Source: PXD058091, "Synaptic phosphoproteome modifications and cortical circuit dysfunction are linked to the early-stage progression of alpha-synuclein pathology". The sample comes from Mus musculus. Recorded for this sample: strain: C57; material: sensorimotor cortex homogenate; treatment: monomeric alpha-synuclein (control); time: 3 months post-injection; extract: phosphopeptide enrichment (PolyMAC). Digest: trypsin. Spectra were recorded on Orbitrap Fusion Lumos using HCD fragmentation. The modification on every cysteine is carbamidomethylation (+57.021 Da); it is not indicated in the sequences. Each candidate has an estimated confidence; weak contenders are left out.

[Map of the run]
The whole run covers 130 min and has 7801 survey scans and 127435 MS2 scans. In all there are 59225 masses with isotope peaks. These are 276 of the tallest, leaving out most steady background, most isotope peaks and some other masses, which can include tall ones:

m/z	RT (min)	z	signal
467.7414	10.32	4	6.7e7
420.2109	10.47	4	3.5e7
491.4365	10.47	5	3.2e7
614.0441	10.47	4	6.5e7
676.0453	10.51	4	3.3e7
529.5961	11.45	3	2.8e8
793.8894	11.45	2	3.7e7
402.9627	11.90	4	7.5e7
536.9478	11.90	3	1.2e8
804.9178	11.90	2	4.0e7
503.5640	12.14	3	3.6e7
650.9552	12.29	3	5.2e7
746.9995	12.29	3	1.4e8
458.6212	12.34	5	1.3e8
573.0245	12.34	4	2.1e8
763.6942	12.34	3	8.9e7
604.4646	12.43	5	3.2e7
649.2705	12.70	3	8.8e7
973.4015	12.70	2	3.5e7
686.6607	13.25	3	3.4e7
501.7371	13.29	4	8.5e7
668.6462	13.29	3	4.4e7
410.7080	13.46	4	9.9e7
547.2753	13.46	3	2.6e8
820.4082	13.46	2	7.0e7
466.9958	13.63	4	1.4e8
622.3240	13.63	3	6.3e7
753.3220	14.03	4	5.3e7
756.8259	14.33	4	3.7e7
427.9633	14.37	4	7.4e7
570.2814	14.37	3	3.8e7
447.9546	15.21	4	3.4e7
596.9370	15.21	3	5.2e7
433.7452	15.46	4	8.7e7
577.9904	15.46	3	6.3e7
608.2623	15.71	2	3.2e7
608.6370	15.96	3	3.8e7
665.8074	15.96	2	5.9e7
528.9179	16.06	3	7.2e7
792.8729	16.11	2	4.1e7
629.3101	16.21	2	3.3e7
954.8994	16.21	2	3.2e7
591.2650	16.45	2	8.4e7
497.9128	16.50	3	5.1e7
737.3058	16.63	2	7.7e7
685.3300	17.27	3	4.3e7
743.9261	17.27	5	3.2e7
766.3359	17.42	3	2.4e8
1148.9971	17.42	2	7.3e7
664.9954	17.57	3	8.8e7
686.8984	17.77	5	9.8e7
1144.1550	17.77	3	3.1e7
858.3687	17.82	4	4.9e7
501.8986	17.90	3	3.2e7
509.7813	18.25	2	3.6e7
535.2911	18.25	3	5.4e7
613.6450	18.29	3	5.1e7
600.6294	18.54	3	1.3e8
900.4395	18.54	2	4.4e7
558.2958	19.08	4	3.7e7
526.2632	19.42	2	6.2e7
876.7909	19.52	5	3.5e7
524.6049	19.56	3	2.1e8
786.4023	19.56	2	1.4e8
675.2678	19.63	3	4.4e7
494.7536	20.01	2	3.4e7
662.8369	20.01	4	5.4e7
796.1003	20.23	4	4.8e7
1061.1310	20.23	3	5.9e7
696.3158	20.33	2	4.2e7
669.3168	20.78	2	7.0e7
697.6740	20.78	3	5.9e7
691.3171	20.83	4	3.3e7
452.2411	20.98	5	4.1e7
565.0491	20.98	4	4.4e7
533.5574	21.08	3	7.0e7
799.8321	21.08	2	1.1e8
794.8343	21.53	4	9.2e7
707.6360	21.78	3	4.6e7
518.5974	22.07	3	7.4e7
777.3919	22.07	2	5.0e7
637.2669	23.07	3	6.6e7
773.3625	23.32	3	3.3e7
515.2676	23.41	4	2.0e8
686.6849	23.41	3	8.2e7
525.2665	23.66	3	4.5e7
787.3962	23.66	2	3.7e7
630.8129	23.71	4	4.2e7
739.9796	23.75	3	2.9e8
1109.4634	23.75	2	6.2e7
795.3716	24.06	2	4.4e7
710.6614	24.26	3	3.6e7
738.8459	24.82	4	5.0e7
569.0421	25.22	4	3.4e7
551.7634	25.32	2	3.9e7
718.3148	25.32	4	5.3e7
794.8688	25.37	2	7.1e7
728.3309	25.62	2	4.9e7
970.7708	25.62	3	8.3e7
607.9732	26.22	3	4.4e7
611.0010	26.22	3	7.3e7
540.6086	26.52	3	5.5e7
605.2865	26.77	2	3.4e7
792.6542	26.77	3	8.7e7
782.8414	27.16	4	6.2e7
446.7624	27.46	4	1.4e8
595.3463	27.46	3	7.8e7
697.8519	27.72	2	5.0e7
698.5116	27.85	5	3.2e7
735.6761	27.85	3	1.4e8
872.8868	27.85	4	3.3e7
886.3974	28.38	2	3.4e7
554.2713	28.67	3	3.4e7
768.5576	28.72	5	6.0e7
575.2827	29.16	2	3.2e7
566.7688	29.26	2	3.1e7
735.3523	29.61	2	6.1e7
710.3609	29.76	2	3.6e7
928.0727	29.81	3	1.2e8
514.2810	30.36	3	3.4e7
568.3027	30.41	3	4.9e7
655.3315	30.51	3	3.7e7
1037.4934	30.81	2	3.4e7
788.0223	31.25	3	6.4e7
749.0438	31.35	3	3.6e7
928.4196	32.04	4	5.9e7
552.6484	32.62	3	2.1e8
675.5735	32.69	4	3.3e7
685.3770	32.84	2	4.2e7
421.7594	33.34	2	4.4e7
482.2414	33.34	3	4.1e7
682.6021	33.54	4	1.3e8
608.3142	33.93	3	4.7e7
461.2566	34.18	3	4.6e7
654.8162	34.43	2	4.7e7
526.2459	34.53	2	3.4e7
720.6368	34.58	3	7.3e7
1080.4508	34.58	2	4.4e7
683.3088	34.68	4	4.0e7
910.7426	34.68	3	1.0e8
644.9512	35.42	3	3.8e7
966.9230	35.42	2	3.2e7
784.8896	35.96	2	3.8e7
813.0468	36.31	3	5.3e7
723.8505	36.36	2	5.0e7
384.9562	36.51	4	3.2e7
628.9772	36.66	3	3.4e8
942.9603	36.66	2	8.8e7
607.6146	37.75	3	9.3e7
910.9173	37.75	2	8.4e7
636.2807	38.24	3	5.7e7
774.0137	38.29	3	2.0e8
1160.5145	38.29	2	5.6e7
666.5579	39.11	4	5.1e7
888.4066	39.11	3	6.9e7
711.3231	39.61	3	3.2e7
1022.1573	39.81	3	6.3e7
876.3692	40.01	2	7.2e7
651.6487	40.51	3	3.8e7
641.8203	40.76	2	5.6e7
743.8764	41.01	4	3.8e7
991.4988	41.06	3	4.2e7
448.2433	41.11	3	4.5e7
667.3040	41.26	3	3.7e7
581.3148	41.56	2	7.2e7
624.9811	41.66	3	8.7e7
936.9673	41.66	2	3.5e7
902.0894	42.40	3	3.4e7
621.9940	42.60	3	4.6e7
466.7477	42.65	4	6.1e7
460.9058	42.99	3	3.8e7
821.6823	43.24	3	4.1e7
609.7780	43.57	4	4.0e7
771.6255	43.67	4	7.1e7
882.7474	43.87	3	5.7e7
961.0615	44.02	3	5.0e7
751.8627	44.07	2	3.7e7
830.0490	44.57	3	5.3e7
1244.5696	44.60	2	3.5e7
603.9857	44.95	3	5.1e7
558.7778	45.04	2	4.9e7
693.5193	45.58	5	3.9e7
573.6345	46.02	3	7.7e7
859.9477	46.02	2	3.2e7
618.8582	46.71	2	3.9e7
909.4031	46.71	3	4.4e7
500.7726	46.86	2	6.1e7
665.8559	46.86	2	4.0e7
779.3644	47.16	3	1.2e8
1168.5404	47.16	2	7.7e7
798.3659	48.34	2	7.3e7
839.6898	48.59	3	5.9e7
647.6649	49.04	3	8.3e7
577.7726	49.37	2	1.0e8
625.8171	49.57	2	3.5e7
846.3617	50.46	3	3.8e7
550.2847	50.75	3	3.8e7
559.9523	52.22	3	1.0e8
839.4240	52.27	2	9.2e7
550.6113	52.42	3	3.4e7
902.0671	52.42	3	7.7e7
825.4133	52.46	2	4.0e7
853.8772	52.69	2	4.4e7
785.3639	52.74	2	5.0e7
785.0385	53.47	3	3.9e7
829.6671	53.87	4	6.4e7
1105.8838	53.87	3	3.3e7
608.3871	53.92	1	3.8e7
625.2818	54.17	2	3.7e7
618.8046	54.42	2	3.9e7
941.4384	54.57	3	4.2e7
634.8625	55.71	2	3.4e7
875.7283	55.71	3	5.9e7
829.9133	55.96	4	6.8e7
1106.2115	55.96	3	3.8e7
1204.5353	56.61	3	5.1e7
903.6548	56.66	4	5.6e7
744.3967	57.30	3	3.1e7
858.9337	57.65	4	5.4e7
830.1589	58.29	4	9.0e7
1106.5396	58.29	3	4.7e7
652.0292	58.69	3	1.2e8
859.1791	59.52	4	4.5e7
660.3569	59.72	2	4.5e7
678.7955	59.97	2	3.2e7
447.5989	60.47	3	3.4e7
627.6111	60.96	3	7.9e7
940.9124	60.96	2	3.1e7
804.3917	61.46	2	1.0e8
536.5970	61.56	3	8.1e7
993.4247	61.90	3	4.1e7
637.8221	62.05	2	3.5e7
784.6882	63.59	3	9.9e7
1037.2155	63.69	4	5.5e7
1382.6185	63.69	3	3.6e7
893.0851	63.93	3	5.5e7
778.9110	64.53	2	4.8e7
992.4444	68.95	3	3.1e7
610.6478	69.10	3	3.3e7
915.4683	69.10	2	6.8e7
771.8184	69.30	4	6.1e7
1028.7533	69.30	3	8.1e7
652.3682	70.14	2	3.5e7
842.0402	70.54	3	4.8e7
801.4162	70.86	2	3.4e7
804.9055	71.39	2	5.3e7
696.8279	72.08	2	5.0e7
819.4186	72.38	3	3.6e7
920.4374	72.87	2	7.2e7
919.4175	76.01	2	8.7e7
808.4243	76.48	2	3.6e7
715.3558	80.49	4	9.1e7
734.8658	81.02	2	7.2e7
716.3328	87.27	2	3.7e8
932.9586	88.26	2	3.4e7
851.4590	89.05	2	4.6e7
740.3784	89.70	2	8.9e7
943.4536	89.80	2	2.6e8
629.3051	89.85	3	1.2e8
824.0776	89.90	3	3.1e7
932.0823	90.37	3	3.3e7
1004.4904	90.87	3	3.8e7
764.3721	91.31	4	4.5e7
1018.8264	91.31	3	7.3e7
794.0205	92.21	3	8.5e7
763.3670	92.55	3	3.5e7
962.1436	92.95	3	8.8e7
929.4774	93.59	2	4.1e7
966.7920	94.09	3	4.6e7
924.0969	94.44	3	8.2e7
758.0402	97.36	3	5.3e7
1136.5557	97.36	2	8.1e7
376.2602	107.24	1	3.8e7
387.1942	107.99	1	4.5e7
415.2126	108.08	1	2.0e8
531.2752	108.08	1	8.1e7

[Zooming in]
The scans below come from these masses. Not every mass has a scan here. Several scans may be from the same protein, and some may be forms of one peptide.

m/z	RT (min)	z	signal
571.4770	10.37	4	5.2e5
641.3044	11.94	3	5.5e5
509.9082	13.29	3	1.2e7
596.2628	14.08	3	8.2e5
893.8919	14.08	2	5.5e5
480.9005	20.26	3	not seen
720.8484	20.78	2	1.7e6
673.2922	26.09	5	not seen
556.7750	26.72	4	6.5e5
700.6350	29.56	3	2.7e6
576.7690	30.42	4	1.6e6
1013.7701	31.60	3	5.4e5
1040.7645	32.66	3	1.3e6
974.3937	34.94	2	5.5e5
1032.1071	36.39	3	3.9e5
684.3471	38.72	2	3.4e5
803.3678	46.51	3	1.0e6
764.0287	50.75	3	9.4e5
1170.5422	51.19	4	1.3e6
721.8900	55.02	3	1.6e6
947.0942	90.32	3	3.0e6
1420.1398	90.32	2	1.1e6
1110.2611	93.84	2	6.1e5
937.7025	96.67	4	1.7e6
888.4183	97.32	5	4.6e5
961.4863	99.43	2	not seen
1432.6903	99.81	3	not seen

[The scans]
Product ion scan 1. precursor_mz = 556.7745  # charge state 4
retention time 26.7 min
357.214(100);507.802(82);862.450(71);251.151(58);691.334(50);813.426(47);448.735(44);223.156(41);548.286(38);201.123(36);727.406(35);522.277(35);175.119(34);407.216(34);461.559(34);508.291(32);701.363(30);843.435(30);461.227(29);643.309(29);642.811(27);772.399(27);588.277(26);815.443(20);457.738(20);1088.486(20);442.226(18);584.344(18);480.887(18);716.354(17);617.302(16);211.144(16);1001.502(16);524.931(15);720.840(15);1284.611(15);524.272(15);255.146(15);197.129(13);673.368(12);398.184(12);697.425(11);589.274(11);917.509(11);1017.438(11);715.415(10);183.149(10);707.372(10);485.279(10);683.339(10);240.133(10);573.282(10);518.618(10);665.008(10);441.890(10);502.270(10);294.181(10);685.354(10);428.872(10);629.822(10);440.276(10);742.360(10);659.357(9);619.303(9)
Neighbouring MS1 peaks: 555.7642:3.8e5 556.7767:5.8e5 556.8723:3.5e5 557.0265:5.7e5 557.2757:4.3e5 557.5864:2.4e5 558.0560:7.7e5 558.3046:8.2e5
Proposed sequence: RQSESIAAPPVASEDMDKHR, good, 90%
Source protein: DmX-like protein 2 (Dmxl2, Q8BPN8)
Interpreted peaks:
175.119,y1
440.276,y3
1017.438,y8
1088.486,y9
1284.611,y11
642.811,y11++
428.872,y11+++
691.334,y12++
461.227,y12+++
588.277,b5
701.363,b6
772.399,b7
843.435,b8
673.368,a6
815.443,a8
240.133,internal AAP
294.181,internal PPV
461.559,y12+++ isotope
643.309,y11++ isotope

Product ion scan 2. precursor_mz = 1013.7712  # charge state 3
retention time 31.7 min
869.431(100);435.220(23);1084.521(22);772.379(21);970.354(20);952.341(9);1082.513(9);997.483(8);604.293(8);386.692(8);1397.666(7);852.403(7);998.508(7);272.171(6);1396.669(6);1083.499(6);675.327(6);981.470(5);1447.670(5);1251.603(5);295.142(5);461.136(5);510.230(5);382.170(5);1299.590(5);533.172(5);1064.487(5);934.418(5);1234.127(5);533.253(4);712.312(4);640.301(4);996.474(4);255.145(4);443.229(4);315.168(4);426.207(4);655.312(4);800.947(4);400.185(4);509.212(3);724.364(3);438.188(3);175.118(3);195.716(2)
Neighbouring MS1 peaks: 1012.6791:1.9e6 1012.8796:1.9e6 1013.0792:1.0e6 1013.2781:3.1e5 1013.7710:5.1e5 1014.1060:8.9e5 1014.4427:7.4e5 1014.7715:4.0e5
Proposed sequence: AKDQPDGTSLS(ph)PAQS(ph)PSQSQPPAACTPR, fair, 70%; or AKDQPDGTS(ph)LSPAQS(ph)PSQSQPPAACTPR, speculative, 15%; or AKDQPDGTSLSPAQS(ph)PS(ph)QSQPPAACTPR, speculative, 10%; or AKDQPDGT(ph)SLSPAQS(ph)PSQSQPPAACTPR, speculative, 5%
Source protein: Myosin phosphatase Rho-interacting protein (Mprip, Q5SWZ5)
Interpreted peaks for the first candidate:
175.118,y1
272.171,y2
533.253,y4
604.293,y5
675.327,y6
772.379,y7
386.692,y7++
869.431,y8
435.220,y8++
997.483,y9
1084.521,y10
1299.590,y12
1396.669,y13
315.168,b3
443.229,b4
655.312,b6
712.312,b7
255.145,y2-NH3
852.403,y8-NH3
426.207,b4-NH3
996.474,b10-NH3
1082.513,b11-H3PO4
400.185,internal PSQS
1397.666,y13 isotope

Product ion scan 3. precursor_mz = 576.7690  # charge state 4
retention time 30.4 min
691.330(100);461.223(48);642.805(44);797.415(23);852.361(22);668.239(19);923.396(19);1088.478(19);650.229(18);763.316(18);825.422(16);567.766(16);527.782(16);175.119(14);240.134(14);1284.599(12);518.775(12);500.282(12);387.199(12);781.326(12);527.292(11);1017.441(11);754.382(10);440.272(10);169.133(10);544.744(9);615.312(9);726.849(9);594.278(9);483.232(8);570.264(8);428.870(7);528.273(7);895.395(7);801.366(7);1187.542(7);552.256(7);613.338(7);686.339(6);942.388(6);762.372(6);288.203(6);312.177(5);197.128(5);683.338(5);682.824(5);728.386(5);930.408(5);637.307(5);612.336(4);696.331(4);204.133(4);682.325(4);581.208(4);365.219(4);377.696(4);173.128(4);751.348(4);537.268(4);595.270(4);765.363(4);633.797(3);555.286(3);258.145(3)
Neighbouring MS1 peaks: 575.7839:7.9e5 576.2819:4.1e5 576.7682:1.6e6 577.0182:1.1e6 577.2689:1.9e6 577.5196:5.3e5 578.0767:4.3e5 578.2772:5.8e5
Compared with scan 1, the neutral mass is about 79.98 Da heavier. The peaks in common include scan 1's y3, y8, y9, y11, y11++, y11+++, y12++ and y12+++. Shifted by that mass: scan 1's b5 to 668.239, b6 to 781.326, b7 to 852.361, b8 to 923.396.
Proposed sequence: RQS(ph)ESIAAPPVASEDMDKHR, firm, 99%
Source protein: DmX-like protein 2 (Dmxl2, Q8BPN8)
Interpreted peaks:
175.119,y1
312.177,y2
440.272,y3
686.339,y5
801.366,y6
930.408,y7
1017.441,y8
1088.478,y9
544.744,y9++
1187.542,y10
594.278,y10++
1284.599,y11
642.805,y11++
428.870,y11+++
691.330,y12++
461.223,y12+++
726.849,y13++
762.372,y14++
581.208,b4
668.239,b5
781.326,b6
852.361,b7
923.396,b8
633.797,y11-H2O++
682.325,y12-H2O++
483.232,b4-H3PO4
570.264,b5-H3PO4
650.229,b5-H2O
763.316,b6-H2O
754.382,b7-H3PO4
377.696,b7-H3PO4++
825.422,b8-H3PO4
169.133,internal PV-CO
197.128,internal PV
240.134,internal AAP
258.145,internal VAS
365.219,internal APPV
682.824,y12-H2O++ isotope

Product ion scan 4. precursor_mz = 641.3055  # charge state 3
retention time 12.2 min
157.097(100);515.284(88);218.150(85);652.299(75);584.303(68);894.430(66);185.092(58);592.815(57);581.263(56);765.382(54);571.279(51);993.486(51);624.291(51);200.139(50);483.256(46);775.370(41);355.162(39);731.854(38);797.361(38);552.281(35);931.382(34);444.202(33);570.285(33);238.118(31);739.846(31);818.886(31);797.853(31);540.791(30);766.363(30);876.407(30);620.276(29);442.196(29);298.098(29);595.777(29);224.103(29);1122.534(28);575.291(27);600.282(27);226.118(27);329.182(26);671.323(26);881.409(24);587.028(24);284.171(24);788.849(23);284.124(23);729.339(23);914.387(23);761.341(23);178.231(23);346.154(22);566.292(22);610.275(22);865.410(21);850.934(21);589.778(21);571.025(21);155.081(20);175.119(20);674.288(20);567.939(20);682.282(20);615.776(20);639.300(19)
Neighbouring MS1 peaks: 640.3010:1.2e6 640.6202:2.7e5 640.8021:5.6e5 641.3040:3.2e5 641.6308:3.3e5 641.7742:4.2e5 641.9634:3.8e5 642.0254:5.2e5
Proposed sequence: SNKNGGNQEVEIAHCHK, firm, 99%
Source protein: cAMP-dependent protein kinase type II-alpha regulatory subunit (Prkar2a, P12367)
Interpreted peaks:
284.171,y2
444.202,y3
581.263,y4
652.299,y5
765.382,y6
894.430,y7
993.486,y8
1122.534,y9
671.323,b13++
739.846,b14++
876.407,y7-H2O

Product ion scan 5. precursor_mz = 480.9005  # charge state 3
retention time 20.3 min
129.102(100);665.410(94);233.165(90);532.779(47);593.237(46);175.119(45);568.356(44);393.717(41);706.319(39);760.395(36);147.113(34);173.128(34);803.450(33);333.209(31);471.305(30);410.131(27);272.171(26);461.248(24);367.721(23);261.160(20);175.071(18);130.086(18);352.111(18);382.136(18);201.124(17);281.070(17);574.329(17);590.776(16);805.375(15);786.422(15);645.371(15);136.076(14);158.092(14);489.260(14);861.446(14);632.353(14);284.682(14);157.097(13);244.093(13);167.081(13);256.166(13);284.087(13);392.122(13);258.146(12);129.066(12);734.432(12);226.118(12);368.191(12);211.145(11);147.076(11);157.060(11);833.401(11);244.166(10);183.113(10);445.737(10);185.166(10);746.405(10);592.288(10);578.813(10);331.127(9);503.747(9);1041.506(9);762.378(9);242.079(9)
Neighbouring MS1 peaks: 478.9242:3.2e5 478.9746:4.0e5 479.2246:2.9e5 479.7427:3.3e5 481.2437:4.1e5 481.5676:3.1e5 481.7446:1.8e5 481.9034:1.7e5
Proposed sequence: LFSSSSS(ph)PPPAKR, good, 95%
Source protein: C-Jun-amino-terminal kinase-interacting protein 3 (Mapk8ip3, Q9ESN9)
Interpreted peaks:
175.119,y1
471.305,y4
568.356,y5
284.682,y5++
665.410,y6
333.209,y6++
590.776,y11++
261.160,b2
158.092,y1-NH3
734.432,y7-H3PO4
367.721,y7-H3PO4++
233.165,a2

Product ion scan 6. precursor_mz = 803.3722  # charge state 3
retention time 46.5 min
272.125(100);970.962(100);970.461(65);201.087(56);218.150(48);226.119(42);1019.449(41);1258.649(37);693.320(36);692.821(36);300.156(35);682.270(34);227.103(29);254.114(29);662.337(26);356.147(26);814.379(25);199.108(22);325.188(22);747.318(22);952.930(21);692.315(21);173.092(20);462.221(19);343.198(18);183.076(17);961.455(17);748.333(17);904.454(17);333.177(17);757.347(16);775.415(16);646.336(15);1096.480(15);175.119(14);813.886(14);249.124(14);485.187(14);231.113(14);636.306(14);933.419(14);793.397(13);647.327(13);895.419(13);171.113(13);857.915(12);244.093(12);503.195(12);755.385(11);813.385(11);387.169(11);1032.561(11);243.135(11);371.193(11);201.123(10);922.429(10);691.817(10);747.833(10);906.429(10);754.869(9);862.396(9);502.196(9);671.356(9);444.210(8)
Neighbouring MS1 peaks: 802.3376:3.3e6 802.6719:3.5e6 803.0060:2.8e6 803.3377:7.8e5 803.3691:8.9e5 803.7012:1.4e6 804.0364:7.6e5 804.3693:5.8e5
Proposed sequence: EAAVPEEEGGT(ph)PEKEISIEDAK, good, 90%
Source protein: Ryanodine receptor 2 (Ryr2, E9Q401)
Interpreted peaks:
218.150,y2
333.177,y3
462.221,y4
662.337,y6
775.415,y7
904.454,y8
1032.561,y9
1258.649,y11
1019.449,y18++
201.087,b2
272.125,b3
371.193,b4
201.123,y2-NH3
444.210,y4-H2O
671.356,y12-H3PO4++
970.461,y18-H3PO4++
183.076,b2-H2O
254.114,b3-H2O
173.092,a2
343.198,a4
244.093,internal EGG
356.147,internal PEE
485.187,internal PEEE
970.962,y18-H3PO4++ isotope

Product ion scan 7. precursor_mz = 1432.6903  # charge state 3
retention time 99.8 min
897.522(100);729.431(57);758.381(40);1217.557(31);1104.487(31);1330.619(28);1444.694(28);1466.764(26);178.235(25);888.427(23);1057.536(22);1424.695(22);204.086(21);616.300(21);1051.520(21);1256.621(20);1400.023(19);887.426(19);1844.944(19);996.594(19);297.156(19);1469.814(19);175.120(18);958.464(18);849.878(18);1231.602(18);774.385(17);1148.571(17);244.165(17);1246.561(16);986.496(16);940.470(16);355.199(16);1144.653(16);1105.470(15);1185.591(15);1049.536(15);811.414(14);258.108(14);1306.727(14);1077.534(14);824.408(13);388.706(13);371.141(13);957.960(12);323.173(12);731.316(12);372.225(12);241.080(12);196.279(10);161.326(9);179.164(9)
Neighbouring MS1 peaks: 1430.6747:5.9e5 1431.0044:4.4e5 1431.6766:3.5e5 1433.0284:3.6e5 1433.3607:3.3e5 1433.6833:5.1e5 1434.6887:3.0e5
Proposed sequence: LRTES(ph)IEEHATPNSAPAQWPGVSSLINLLSSAQDEDQPK, tentative, 60%; or LRT(ph)ESIEEHATPNSAPAQWPGVSSLINLLSSAQDEDQPK, speculative, 30%
Source protein: DmX-like protein 2 (Dmxl2, Q8BPN8)
Interpreted peaks for the first candidate:
244.165,y2
372.225,y3
616.300,y5
731.316,y6
1104.487,y10
1217.557,y11
1444.694,y13
1844.944,y17
1049.536,y20++
1246.561,b10
355.199,y3-NH3
940.470,b8-H3PO4
1077.534,b9-H3PO4
1148.571,b10-H3PO4
774.385,b14-H3PO4++
849.878,b15-H2O++
957.960,b18-H3PO4++
1400.023,prec-H3PO4+++
297.156,internal PAQ
958.464,b18-H3PO4++ isotope

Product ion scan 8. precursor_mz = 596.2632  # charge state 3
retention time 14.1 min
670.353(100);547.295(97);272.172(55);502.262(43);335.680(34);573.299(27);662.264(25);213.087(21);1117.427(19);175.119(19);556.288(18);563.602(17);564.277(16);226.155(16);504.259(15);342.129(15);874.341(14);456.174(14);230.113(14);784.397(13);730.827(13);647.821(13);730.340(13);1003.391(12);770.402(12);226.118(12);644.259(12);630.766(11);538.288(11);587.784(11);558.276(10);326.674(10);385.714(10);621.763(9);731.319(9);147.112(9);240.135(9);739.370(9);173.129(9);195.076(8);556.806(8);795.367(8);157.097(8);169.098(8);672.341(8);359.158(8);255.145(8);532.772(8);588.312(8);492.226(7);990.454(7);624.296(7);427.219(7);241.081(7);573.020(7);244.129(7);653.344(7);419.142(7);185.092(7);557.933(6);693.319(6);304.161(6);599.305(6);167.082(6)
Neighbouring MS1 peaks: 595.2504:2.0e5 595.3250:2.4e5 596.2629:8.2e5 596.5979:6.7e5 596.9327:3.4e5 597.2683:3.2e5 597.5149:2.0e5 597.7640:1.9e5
Proposed sequence: DKDSSEPDENPATEPR, firm, 99%
Source protein: Hepatic and glial cell adhesion molecule (Hepacam, Q640R3)
Interpreted peaks:
175.119,y1
272.172,y2
502.262,y4
573.299,y5
670.353,y6
335.680,y6++
784.397,y7
244.129,b2
359.158,b3
662.264,b6
874.341,b8
1003.391,b9
1117.427,b10
255.145,y2-NH3
326.674,y6-H2O++
226.118,b2-H2O
342.129,b3-NH3
644.259,b6-H2O
169.098,internal PA
185.092,internal PD-CO
213.087,internal PD
419.142,internal DSSE
456.174,internal PDEN

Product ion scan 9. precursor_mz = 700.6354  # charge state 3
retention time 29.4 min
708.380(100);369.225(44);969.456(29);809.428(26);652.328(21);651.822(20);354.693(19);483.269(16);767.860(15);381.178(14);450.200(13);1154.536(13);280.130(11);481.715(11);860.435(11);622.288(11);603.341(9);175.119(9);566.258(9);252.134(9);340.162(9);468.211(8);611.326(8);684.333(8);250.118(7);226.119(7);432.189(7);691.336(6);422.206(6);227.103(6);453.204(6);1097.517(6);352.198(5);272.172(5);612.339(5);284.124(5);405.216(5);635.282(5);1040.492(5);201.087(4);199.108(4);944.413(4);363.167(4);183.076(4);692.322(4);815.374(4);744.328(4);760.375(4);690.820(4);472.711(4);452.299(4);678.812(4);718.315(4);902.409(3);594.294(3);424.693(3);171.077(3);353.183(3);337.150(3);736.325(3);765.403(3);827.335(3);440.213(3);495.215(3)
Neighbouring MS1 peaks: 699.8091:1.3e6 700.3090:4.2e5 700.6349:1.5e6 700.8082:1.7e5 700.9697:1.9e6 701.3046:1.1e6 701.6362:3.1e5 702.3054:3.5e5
Proposed sequence: (ac)-AS(ph)PTSPGPEGGACTPQNPPR, tentative, 50%; or (ac)-ASPTS(ph)PGPEGGACTPQNPPR, speculative, 35%; or (ac)-ASPT(ph)SPGPEGGACTPQNPPR, speculative, 15%
Source protein: Isoform 2 of Ankyrin-2 (Ank2, Q8C8R3-2)
Interpreted peaks for the first candidate:
175.119,y1
272.172,y2
369.225,y3
483.269,y4
611.326,y5
708.380,y6
354.693,y6++
809.428,y7
405.216,y7++
969.456,y8
1040.492,y9
1097.517,y10
1154.536,y11
690.820,y13++
767.860,y15++
352.198,y3-NH3
183.076,b2-H3PO4
280.130,b3-H3PO4
381.178,b4-H3PO4
468.211,b5-H3PO4
622.288,b7-H3PO4
199.108,internal PT
226.119,internal PQ
227.103,internal PE
252.134,internal PGP
284.124,internal GPE
340.162,internal PQN
440.213,internal PTSPG

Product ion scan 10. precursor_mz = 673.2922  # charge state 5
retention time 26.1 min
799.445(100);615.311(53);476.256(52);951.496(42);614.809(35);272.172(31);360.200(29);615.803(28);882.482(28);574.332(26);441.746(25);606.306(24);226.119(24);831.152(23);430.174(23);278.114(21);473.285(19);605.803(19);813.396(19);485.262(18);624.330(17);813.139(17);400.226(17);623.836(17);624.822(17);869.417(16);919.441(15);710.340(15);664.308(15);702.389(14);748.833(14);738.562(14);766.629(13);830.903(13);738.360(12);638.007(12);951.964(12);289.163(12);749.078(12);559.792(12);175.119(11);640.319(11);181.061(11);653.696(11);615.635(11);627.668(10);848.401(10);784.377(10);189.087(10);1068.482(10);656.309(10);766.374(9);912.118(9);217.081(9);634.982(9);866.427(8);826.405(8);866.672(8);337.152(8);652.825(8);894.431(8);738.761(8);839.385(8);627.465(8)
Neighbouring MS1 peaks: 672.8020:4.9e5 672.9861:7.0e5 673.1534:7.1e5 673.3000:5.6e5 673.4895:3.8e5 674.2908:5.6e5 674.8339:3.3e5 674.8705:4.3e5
Proposed sequence: none found

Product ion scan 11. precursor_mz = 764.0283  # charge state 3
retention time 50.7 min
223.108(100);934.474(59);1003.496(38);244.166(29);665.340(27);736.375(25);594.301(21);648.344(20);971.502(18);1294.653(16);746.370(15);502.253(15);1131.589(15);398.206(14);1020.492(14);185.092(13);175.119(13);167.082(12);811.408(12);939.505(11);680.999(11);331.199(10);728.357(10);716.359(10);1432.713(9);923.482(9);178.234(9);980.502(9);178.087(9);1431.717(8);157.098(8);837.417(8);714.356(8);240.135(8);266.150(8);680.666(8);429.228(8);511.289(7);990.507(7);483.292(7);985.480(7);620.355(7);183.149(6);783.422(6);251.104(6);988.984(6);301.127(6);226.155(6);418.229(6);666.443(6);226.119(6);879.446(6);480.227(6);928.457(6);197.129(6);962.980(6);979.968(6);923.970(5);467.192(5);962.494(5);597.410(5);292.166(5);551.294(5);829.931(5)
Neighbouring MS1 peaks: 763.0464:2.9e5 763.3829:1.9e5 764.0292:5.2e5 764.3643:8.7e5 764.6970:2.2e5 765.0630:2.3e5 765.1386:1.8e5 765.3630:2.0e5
Proposed sequence: SYPSVNIHYKS(ph)PTAAGFSQR, firm, 99%
Source protein: C-Jun-amino-terminal kinase-interacting protein 3 (Mapk8ip3, Q9ESN9)
Interpreted peaks:
175.119,y1
594.301,y5
665.340,y6
736.375,y7
837.417,y8
934.474,y9
928.457,y16++
1020.492,y18++
680.666,y18+++
251.104,b2
1003.496,y10-H3PO4
502.253,y10-H3PO4++
1131.589,y11-H3PO4
1294.653,y12-H3PO4
1431.717,y13-H3PO4
716.359,y13-H3PO4++
829.931,y15-H3PO4++
971.502,y18-H3PO4++
223.108,a2
157.098,internal PS-CO
167.082,internal PS-H2O
185.092,internal PS
292.166,internal YK
398.206,internal PSVN
429.228,internal HYK
511.289,internal PSVNI
648.344,internal PSVNIH
680.999,y18+++ isotope
1432.713,y13-H3PO4 isotope

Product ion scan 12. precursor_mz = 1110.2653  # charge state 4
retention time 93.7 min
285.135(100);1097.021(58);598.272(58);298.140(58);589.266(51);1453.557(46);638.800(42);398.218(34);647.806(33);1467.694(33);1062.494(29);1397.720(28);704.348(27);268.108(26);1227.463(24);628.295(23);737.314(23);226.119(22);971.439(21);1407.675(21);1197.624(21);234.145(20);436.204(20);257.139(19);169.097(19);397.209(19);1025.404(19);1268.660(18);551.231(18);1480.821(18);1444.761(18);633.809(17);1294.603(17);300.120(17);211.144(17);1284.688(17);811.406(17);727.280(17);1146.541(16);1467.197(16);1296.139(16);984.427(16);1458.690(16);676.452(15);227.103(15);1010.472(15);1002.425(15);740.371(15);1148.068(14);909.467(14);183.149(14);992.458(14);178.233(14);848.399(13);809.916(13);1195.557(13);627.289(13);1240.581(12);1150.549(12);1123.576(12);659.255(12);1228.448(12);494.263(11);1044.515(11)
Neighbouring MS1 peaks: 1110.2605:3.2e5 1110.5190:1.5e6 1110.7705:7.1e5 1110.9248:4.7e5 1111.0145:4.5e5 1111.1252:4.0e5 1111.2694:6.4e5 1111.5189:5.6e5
Proposed sequence: FHLNDLACHSVLPLLLTSSHHNALLT(ph)PESDCQWDSDSK, speculative, 25%; or FHLNDLACHSVLPLLLTS(ph)SHHNALLTPESDCQWDSDSK, speculative, 25%; or FHLNDLACHSVLPLLLT(ph)SSHHNALLTPESDCQWDSDSK, speculative, 20%; or FHLNDLACHSVLPLLLTSS(ph)HHNALLTPESDCQWDSDSK, speculative, 20%
Source protein: DmX-like protein 2 (Dmxl2, Q8BPN8)
Interpreted peaks for the first candidate:
234.145,y2
436.204,y4
551.231,y5
737.314,y6
1025.404,y8
1227.463,y10
1453.557,y12
727.280,y12++
285.135,b2
398.218,b3
627.289,b5
740.371,b6
811.406,b7
971.439,b8
598.272,b10++
1294.603,b11
647.806,b11++
1407.675,b12
704.348,b12++
1467.197,y26-H3PO4++
397.209,b7-H2O++
589.266,b10-H2O++
638.800,b11-H2O++
257.139,a2
183.149,internal LP-CO
211.144,internal LP
227.103,internal PE
1467.694,y26-H3PO4++ isotope

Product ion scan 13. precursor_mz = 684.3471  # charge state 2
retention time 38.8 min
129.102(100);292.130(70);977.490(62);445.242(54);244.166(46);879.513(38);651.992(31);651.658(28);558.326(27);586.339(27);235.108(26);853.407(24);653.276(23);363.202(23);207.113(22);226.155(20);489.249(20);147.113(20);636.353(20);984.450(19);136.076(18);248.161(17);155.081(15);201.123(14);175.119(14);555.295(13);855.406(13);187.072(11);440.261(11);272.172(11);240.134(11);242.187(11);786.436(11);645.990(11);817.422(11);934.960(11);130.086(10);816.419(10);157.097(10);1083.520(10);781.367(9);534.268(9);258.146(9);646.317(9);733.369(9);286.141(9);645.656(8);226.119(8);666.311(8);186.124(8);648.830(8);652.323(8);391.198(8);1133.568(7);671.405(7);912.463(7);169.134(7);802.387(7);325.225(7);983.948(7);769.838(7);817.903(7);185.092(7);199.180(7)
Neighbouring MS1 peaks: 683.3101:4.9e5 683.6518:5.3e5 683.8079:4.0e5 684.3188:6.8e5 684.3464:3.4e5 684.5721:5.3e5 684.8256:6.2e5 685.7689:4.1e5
Proposed sequence: AYGVPVKPMT(ph)PK, firm, 99%
Source protein: Cyclin-dependent kinase 10 (Cdk10, Q3UMM4)
Interpreted peaks:
147.113,y1
244.166,y2
653.276,y5
781.367,y6
977.490,y8
489.249,y8++
648.830,y11++
235.108,b2
292.130,b3
391.198,b4
129.102,y1-H2O
130.086,y1-NH3
226.155,y2-H2O
555.295,y5-H3PO4
879.513,y8-H3PO4
440.261,y8-H3PO4++
207.113,a2
363.202,a4
325.225,internal PVK
136.076,Y immonium

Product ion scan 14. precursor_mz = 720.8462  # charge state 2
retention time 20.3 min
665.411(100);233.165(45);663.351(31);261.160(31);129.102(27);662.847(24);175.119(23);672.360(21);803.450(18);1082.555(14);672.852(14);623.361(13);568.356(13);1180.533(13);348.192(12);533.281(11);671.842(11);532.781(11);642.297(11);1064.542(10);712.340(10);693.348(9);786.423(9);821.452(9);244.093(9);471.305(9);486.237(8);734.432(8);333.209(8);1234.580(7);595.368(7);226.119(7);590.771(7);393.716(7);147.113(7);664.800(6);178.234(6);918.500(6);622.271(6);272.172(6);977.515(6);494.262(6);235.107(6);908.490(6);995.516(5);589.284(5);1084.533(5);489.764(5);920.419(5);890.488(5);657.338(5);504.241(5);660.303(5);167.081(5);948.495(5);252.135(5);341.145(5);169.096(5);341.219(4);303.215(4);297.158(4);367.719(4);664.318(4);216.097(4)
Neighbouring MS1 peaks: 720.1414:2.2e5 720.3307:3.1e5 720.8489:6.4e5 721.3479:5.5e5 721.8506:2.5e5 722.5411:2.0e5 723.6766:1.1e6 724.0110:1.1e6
Same neutral mass as scan 5, at another charge and at about the same time. Recurring here: that scan's b2, y1, y4, y5, y6, y6++ and y11++.
Proposed sequence: LFSSSSS(ph)PPPAKR, firm, 98%
Source protein: C-Jun-amino-terminal kinase-interacting protein 3 (Mapk8ip3, Q9ESN9)
Interpreted peaks:
175.119,y1
303.215,y2
471.305,y4
568.356,y5
665.411,y6
333.209,y6++
1180.533,y11
590.771,y11++
261.160,b2
348.192,b3
734.432,y7-H3PO4
367.719,y7-H3PO4++
908.490,y9-H3PO4
1082.555,y11-H3PO4
504.241,b5-H2O
233.165,a2
712.340,prec-NH3++
169.096,internal PA
235.107,internal FS

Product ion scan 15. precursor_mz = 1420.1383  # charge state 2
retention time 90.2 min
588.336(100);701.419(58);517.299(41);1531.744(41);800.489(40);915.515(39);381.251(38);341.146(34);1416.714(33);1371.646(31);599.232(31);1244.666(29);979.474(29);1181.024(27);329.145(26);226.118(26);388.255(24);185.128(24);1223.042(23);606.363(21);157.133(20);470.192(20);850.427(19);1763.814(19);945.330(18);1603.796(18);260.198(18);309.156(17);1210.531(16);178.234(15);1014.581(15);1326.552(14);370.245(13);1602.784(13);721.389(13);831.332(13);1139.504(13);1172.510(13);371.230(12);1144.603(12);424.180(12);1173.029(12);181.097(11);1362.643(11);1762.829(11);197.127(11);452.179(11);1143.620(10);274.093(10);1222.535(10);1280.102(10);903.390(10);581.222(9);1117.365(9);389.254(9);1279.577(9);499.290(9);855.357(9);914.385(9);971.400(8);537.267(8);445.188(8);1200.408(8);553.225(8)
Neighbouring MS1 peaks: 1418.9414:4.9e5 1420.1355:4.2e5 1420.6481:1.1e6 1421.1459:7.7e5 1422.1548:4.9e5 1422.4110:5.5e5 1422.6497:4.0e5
Proposed sequence: ALLT(ph)PQDEECADGDTEVDVIAEQLK, firm, 99%
Source protein: DmX-like protein 2 (Dmxl2, Q8BPN8)
Interpreted peaks:
260.198,y2
388.255,y3
517.299,y4
588.336,y5
701.419,y6
800.489,y7
915.515,y8
1014.581,y9
1143.620,y10
1244.666,y11
1416.714,y13
1531.744,y14
1602.784,y15
1762.829,y16
1181.024,y21++
185.128,b2
370.245,y3-H2O
371.230,y3-NH3
499.290,y4-H2O
1172.510,y21-NH3++
1222.535,y22-H3PO4++
381.251,b4-H3PO4
606.363,b6-H3PO4
721.389,b7-H3PO4
850.427,b8-H3PO4
979.474,b9-H3PO4
1139.504,b10-H3PO4
1210.531,b11-H3PO4
157.133,a2
226.118,internal PQ
329.145,internal AEQ
341.146,internal PQD
599.232,internal PQDEE
1223.042,y22-H3PO4++ isotope
1603.796,y15 isotope

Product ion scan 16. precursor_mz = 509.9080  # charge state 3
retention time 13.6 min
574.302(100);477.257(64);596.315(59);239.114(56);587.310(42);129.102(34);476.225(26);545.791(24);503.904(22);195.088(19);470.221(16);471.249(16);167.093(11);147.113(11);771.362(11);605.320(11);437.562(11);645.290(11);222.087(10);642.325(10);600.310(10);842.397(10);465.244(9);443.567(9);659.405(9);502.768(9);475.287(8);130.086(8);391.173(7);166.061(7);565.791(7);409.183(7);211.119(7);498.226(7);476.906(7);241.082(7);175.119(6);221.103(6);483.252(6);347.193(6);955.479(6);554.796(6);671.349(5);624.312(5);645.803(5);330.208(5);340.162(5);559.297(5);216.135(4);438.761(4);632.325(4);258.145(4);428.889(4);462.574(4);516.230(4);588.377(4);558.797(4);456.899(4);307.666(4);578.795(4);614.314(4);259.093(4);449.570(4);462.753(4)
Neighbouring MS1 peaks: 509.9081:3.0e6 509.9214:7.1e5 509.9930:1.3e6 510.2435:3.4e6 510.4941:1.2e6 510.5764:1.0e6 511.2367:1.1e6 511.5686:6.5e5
Proposed sequence: THTS(ph)PPRAPSSPGR, firm, 98%
Source protein: Hepatic and glial cell adhesion molecule (Hepacam, Q640R3)
Interpreted peaks:
175.119,y1
600.310,y6
671.349,y7
462.753,y9++
476.225,y13+++
239.114,b2
340.162,b3
502.768,y10-NH3++
545.791,y11-H3PO4++
596.315,y12-H3PO4++
221.103,b2-H2O
409.183,b4-H3PO4
211.119,a2
503.904,prec-H2O+++

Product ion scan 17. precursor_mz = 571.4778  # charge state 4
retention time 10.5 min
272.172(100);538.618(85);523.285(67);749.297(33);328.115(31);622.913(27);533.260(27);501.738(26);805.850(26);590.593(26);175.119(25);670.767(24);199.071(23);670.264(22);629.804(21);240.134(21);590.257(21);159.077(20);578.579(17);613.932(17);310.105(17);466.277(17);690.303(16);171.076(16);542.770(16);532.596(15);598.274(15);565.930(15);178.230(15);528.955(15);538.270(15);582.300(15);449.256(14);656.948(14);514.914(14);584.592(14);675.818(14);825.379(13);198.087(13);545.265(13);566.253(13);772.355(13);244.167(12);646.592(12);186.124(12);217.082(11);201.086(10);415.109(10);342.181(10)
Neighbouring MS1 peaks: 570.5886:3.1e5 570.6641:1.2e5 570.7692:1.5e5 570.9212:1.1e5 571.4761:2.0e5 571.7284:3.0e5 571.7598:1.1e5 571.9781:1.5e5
Proposed sequence: ESEAGTGS(ph)SEHEDGEREGSPR, tentative, 40%; or ESEAGTGSS(ph)EHEDGEREGSPR, speculative, 35%; or ESEAGT(ph)GSSEHEDGEREGSPR, speculative, 10%; or ESEAGTGSSEHEDGEREGS(ph)PR, speculative, 5%
Source protein: DmX-like protein 2 (Dmxl2, Q8BPN8)
Interpreted peaks for the first candidate:
175.119,y1
272.172,y2
545.265,y5
501.738,y9++
566.253,y10++
622.913,y17+++
646.592,y18+++
217.082,b2
342.181,y3-NH3
690.303,y12-H2O++
805.850,y15-H3PO4++
199.071,b2-H2O
328.115,b3-H2O

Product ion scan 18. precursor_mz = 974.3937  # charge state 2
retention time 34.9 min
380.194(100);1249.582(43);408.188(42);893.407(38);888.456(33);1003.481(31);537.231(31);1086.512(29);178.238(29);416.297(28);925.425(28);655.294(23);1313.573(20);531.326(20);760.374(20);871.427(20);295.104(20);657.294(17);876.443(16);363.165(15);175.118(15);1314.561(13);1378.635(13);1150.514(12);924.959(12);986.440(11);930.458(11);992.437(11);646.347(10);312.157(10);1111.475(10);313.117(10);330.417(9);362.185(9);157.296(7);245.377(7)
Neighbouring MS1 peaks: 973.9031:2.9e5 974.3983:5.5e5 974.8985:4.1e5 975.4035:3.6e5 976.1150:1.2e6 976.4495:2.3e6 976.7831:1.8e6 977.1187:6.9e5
Proposed sequence: (pyro)-QNS(ph)LEYM(ox)DQNDDRLK, firm, 99%
Source protein: Hepatic and glial cell adhesion molecule (Hepacam, Q640R3)
Interpreted peaks:
416.297,y3
531.326,y4
646.347,y5
888.456,y7
1003.481,y8
1150.514,y9
1313.573,y10
657.294,y10++
871.427,y7-NH3
986.440,y8-NH3
1086.512,y9-CH4SO
1249.582,y10-CH4SO
295.104,b3-H3PO4
408.188,b4-H3PO4
537.231,b5-H3PO4

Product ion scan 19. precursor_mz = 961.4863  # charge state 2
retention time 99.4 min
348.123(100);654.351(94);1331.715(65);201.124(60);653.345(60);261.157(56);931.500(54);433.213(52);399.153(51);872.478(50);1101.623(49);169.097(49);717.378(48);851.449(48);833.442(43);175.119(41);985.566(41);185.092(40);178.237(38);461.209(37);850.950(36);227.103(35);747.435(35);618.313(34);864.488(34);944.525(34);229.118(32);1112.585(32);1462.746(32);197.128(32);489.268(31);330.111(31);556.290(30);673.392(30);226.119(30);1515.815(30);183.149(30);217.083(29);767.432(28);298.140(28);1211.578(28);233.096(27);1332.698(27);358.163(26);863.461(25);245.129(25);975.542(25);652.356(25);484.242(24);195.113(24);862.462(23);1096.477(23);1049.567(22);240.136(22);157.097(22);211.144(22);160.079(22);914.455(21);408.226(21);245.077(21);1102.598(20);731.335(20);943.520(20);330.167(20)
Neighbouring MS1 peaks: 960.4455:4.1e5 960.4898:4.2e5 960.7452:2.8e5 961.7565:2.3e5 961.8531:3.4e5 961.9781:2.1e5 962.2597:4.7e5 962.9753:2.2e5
Proposed sequence: MTDLGVNVNQPVFM(ox)RGK, speculative, 35%
Source protein: SSX member B5 (Ssxb5, Q6XAS2), if the peptide is right
Interpreted peaks:
654.351,y5
653.345,y11++
233.096,b2
348.123,b3
461.209,b4
731.335,b7
833.442,y7-NH3
330.111,b3-H2O
433.213,a4

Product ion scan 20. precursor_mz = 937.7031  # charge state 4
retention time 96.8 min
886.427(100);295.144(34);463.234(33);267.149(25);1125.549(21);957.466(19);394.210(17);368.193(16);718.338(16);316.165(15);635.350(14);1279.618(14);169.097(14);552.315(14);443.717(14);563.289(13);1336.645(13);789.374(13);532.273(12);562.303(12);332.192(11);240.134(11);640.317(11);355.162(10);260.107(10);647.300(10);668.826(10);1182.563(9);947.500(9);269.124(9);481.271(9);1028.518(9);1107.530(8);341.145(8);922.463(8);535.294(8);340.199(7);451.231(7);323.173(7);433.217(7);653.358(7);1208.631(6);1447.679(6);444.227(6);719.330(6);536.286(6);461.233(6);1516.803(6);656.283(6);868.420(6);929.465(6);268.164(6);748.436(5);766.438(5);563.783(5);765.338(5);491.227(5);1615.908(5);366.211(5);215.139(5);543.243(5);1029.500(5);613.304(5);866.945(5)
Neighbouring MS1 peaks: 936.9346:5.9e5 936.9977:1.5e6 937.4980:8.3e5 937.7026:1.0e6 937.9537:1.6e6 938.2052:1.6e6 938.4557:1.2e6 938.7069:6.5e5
Proposed sequence: FFVSVPGNVLATLN(deam)GS(ph)VLDSPSEGPGPAAPAADAEGQK, tentative, 45%; or FFVSVPGNVLATLNGSVLDS(ph)PSEGPGPAAPAADAEGQK as its M+1 isotope, speculative, 30%; or FFVSVPGNVLATLNGS(ph)VLDSPSEGPGPAAPAADAEGQK as its M+1 isotope, speculative, 5%; or FFVSVPGNVLAT(ph)LNGSVLDSPSEGPGPAAPAADAEGQK as its M+1 isotope, speculative, 5%
Source protein: C-Jun-amino-terminal kinase-interacting protein 3 (Mapk8ip3, Q9ESN9)
Interpreted peaks for the first candidate:
332.192,y3
461.233,y4
532.273,y5
647.300,y6
718.338,y7
789.374,y8
886.427,y9
443.717,y9++
957.466,y10
1125.549,y12
1182.563,y13
1279.618,y14
640.317,y14++
1336.645,y15
668.826,y15++
295.144,b2
394.210,b3
947.500,b9
868.420,y9-H2O
1107.530,y12-H2O
1447.679,y16-H2O
463.234,b4-H2O
562.303,b5-H2O
267.149,a2
169.097,internal PA
215.139,internal TL
240.134,internal PAA
269.124,internal PGN
323.173,internal PGPA
341.145,internal EGPG
355.162,internal PAAD
368.193,internal VPGN
552.315,internal PGNVLA

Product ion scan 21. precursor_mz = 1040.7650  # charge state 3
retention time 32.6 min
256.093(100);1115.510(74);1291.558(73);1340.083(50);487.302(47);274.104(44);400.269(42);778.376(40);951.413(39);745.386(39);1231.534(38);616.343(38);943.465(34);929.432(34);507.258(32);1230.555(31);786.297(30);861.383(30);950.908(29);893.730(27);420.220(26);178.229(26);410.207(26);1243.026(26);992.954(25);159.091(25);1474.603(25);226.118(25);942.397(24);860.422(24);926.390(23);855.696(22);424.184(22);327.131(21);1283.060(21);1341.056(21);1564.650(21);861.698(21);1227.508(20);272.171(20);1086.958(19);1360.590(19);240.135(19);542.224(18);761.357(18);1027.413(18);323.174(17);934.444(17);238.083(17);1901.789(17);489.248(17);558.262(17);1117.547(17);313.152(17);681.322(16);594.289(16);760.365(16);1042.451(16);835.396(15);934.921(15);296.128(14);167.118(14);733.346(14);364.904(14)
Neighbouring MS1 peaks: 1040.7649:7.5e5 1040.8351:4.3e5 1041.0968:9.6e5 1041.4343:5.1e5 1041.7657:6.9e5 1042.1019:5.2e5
Proposed sequence: DGTAPPPQSPSSPGSGQDEDWS(ph)DEESPRK, good, 90%
Source protein: Protein kinase C and casein kinase II substrate protein 3 (Pacsin3, Q99JB8)
Interpreted peaks:
400.269,y3
487.302,y4
616.343,y5
745.386,y6
860.422,y7
1027.413,y8
1474.603,y27++
274.104,b3
929.432,y8-H3PO4
1115.510,y9-H3PO4
558.262,y9-H3PO4++
1230.555,y10-H3PO4
950.908,y17-H3PO4++
256.093,b3-H2O
327.131,b4-H2O
424.184,b5-H2O
313.152,internal PQS
323.174,internal PPQ
410.207,internal PPQS
507.258,internal PPPQS
542.224,internal PGSGQD
594.289,internal PPQSPS
159.091,W immonium
951.413,y17-H3PO4++ isotope

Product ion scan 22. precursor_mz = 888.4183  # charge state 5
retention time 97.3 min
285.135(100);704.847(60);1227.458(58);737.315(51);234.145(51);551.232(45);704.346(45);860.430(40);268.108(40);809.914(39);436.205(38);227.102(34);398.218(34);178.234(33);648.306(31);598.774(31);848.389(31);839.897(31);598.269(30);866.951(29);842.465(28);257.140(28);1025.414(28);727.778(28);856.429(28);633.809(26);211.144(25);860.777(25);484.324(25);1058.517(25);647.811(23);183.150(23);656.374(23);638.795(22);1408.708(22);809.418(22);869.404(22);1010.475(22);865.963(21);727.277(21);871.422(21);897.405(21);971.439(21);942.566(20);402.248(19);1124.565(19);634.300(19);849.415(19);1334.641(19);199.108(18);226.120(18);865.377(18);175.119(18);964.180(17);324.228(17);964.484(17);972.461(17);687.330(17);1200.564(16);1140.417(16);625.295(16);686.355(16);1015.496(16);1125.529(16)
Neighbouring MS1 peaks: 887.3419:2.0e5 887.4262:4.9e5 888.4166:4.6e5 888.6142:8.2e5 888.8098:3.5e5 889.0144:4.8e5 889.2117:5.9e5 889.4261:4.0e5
Proposed sequence: FHLNDLACHSVLPLLLTSSHHNALLT(ph)PESDCQWDSDSK, speculative, 35%; or FHLNDLACHSVLPLLLTS(ph)SHHNALLTPESDCQWDSDSK, speculative, 25%; or FHLNDLACHSVLPLLLTSS(ph)HHNALLTPESDCQWDSDSK, speculative, 15%; or FHLNDLACHSVLPLLLT(ph)SSHHNALLTPESDCQWDSDSK, speculative, 15%
Source protein: DmX-like protein 2 (Dmxl2, Q8BPN8)
Interpreted peaks for the first candidate:
234.145,y2
436.205,y4
551.232,y5
737.315,y6
865.377,y7
1025.414,y8
1140.417,y9
1227.458,y10
727.277,y12++
285.135,b2
398.218,b3
971.439,b8
598.269,b10++
647.811,b11++
704.346,b12++
809.418,b14++
865.963,b15++
638.795,b11-H2O++
257.140,a2
324.228,internal LPL
598.774,b10++ isotope
704.847,b12++ isotope
727.778,y12++ isotope
809.914,b14++ isotope

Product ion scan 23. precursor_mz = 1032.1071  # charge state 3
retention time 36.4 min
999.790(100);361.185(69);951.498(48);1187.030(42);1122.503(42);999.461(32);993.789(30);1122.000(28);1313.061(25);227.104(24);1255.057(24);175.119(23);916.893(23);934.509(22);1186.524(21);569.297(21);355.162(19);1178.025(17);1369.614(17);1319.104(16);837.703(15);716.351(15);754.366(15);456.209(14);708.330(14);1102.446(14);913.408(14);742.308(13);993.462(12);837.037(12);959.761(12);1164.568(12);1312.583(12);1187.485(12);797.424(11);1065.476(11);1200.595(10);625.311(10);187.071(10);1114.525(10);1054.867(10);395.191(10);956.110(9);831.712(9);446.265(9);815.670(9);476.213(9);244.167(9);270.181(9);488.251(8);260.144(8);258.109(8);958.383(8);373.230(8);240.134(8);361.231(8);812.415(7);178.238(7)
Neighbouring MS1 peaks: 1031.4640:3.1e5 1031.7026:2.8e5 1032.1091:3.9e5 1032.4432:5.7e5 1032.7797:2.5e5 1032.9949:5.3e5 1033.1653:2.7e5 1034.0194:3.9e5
Proposed sequence: MKLDHELS(ph)LDRESEAGTGSSEHEDGER, good, 85%
Source protein: DmX-like protein 2 (Dmxl2, Q8BPN8)
Interpreted peaks:
175.119,y1
361.185,y3
476.213,y4
742.308,y6
958.383,y8
1102.446,y10
916.893,y17++
260.144,b2
373.230,b3
488.251,b4
625.311,b5
754.366,b6
1122.000,y21-H3PO4++
1186.524,y22-H3PO4++
1255.057,y23-H3PO4++
1312.583,y24-H3PO4++
1164.568,b10-H3PO4
999.461,prec-H3PO4+++
258.109,internal EAG
999.790,prec-H3PO4+++ isotope
1122.503,y21-H3PO4++ isotope
1187.030,y22-H3PO4++ isotope

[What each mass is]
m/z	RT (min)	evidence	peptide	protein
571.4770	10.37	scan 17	ESEAGTGS(ph)SEHEDGEREGSPR (site uncertain)	Dmxl2
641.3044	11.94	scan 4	SNKNGGNQEVEIAHCHK	Prkar2a
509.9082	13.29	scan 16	THTS(ph)PPRAPSSPGR	Hepacam
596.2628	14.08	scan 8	DKDSSEPDENPATEPR	Hepacam
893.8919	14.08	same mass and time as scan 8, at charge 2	DKDSSEPDENPATEPR	Hepacam
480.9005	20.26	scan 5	LFSSSSS(ph)PPPAKR	Mapk8ip3
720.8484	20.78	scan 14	LFSSSSS(ph)PPPAKR	Mapk8ip3
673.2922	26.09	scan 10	not assigned	-
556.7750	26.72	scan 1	RQSESIAAPPVASEDMDKHR	Dmxl2
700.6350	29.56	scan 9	(ac)-AS(ph)PTSPGPEGGACTPQNPPR (site uncertain)	Ank2
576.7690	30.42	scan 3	RQS(ph)ESIAAPPVASEDMDKHR	Dmxl2
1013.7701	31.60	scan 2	AKDQPDGTSLS(ph)PAQS(ph)PSQSQPPAACTPR (site uncertain)	Mprip
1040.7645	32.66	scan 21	DGTAPPPQSPSSPGSGQDEDWS(ph)DEESPRK	Pacsin3
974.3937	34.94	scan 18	(pyro)-QNS(ph)LEYM(ox)DQNDDRLK	Hepacam
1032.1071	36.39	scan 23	MKLDHELS(ph)LDRESEAGTGSSEHEDGER	Dmxl2
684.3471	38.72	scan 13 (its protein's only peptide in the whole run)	AYGVPVKPMT(ph)PK	Cdk10 (rests on one peptide)
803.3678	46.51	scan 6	EAAVPEEEGGT(ph)PEKEISIEDAK	Ryr2
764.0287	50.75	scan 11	SYPSVNIHYKS(ph)PTAAGFSQR	Mapk8ip3
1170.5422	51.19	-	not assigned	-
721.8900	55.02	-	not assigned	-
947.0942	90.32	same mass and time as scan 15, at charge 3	ALLT(ph)PQDEECADGDTEVDVIAEQLK	Dmxl2
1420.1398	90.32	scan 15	ALLT(ph)PQDEECADGDTEVDVIAEQLK	Dmxl2
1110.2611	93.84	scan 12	FHLNDLACHSVLPLLLTSSHHNALLT(ph)PESDCQWDSDSK (site uncertain)	Dmxl2
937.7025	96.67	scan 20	FFVSVPGNVLATLN(deam)GS(ph)VLDSPSEGPGPAAPAADAEGQK (modification uncertain)	Mapk8ip3
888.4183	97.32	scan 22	FHLNDLACHSVLPLLLTSSHHNALLT(ph)PESDCQWDSDSK (site uncertain)	Dmxl2
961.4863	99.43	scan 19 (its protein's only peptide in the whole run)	MTDLGVNVNQPVFM(ox)RGK (only a guess)	Ssxb5, if the peptide is right (rests on one peptide)
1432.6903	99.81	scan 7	LRTES(ph)IEEHATPNSAPAQWPGVSSLINLLSSAQDEDQPK (site uncertain)	Dmxl2

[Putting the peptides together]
- Scans 1, 3, 7, 12, 15, 17, 22 and 23: 6 peptides of DmX-like protein 2 (Dmxl2, Q8BPN8). These scans cover residues 444-475, 650-687, 2014-2038, 2296-2334 and 2392-2411 of its 3032 residues.
- Scans 5, 11, 14 and 20: 3 peptides of C-Jun-amino-terminal kinase-interacting protein 3 (Mapk8ip3, Q9ESN9). These scans cover residues 580-612 and 1242-1279 of its 1337 residues.
- Scans 8, 16 and 18: 3 peptides of Hepatic and glial cell adhesion molecule (Hepacam, Q640R3). These scans cover residues 278-292, 317-332 and 376-389 of its 418 residues.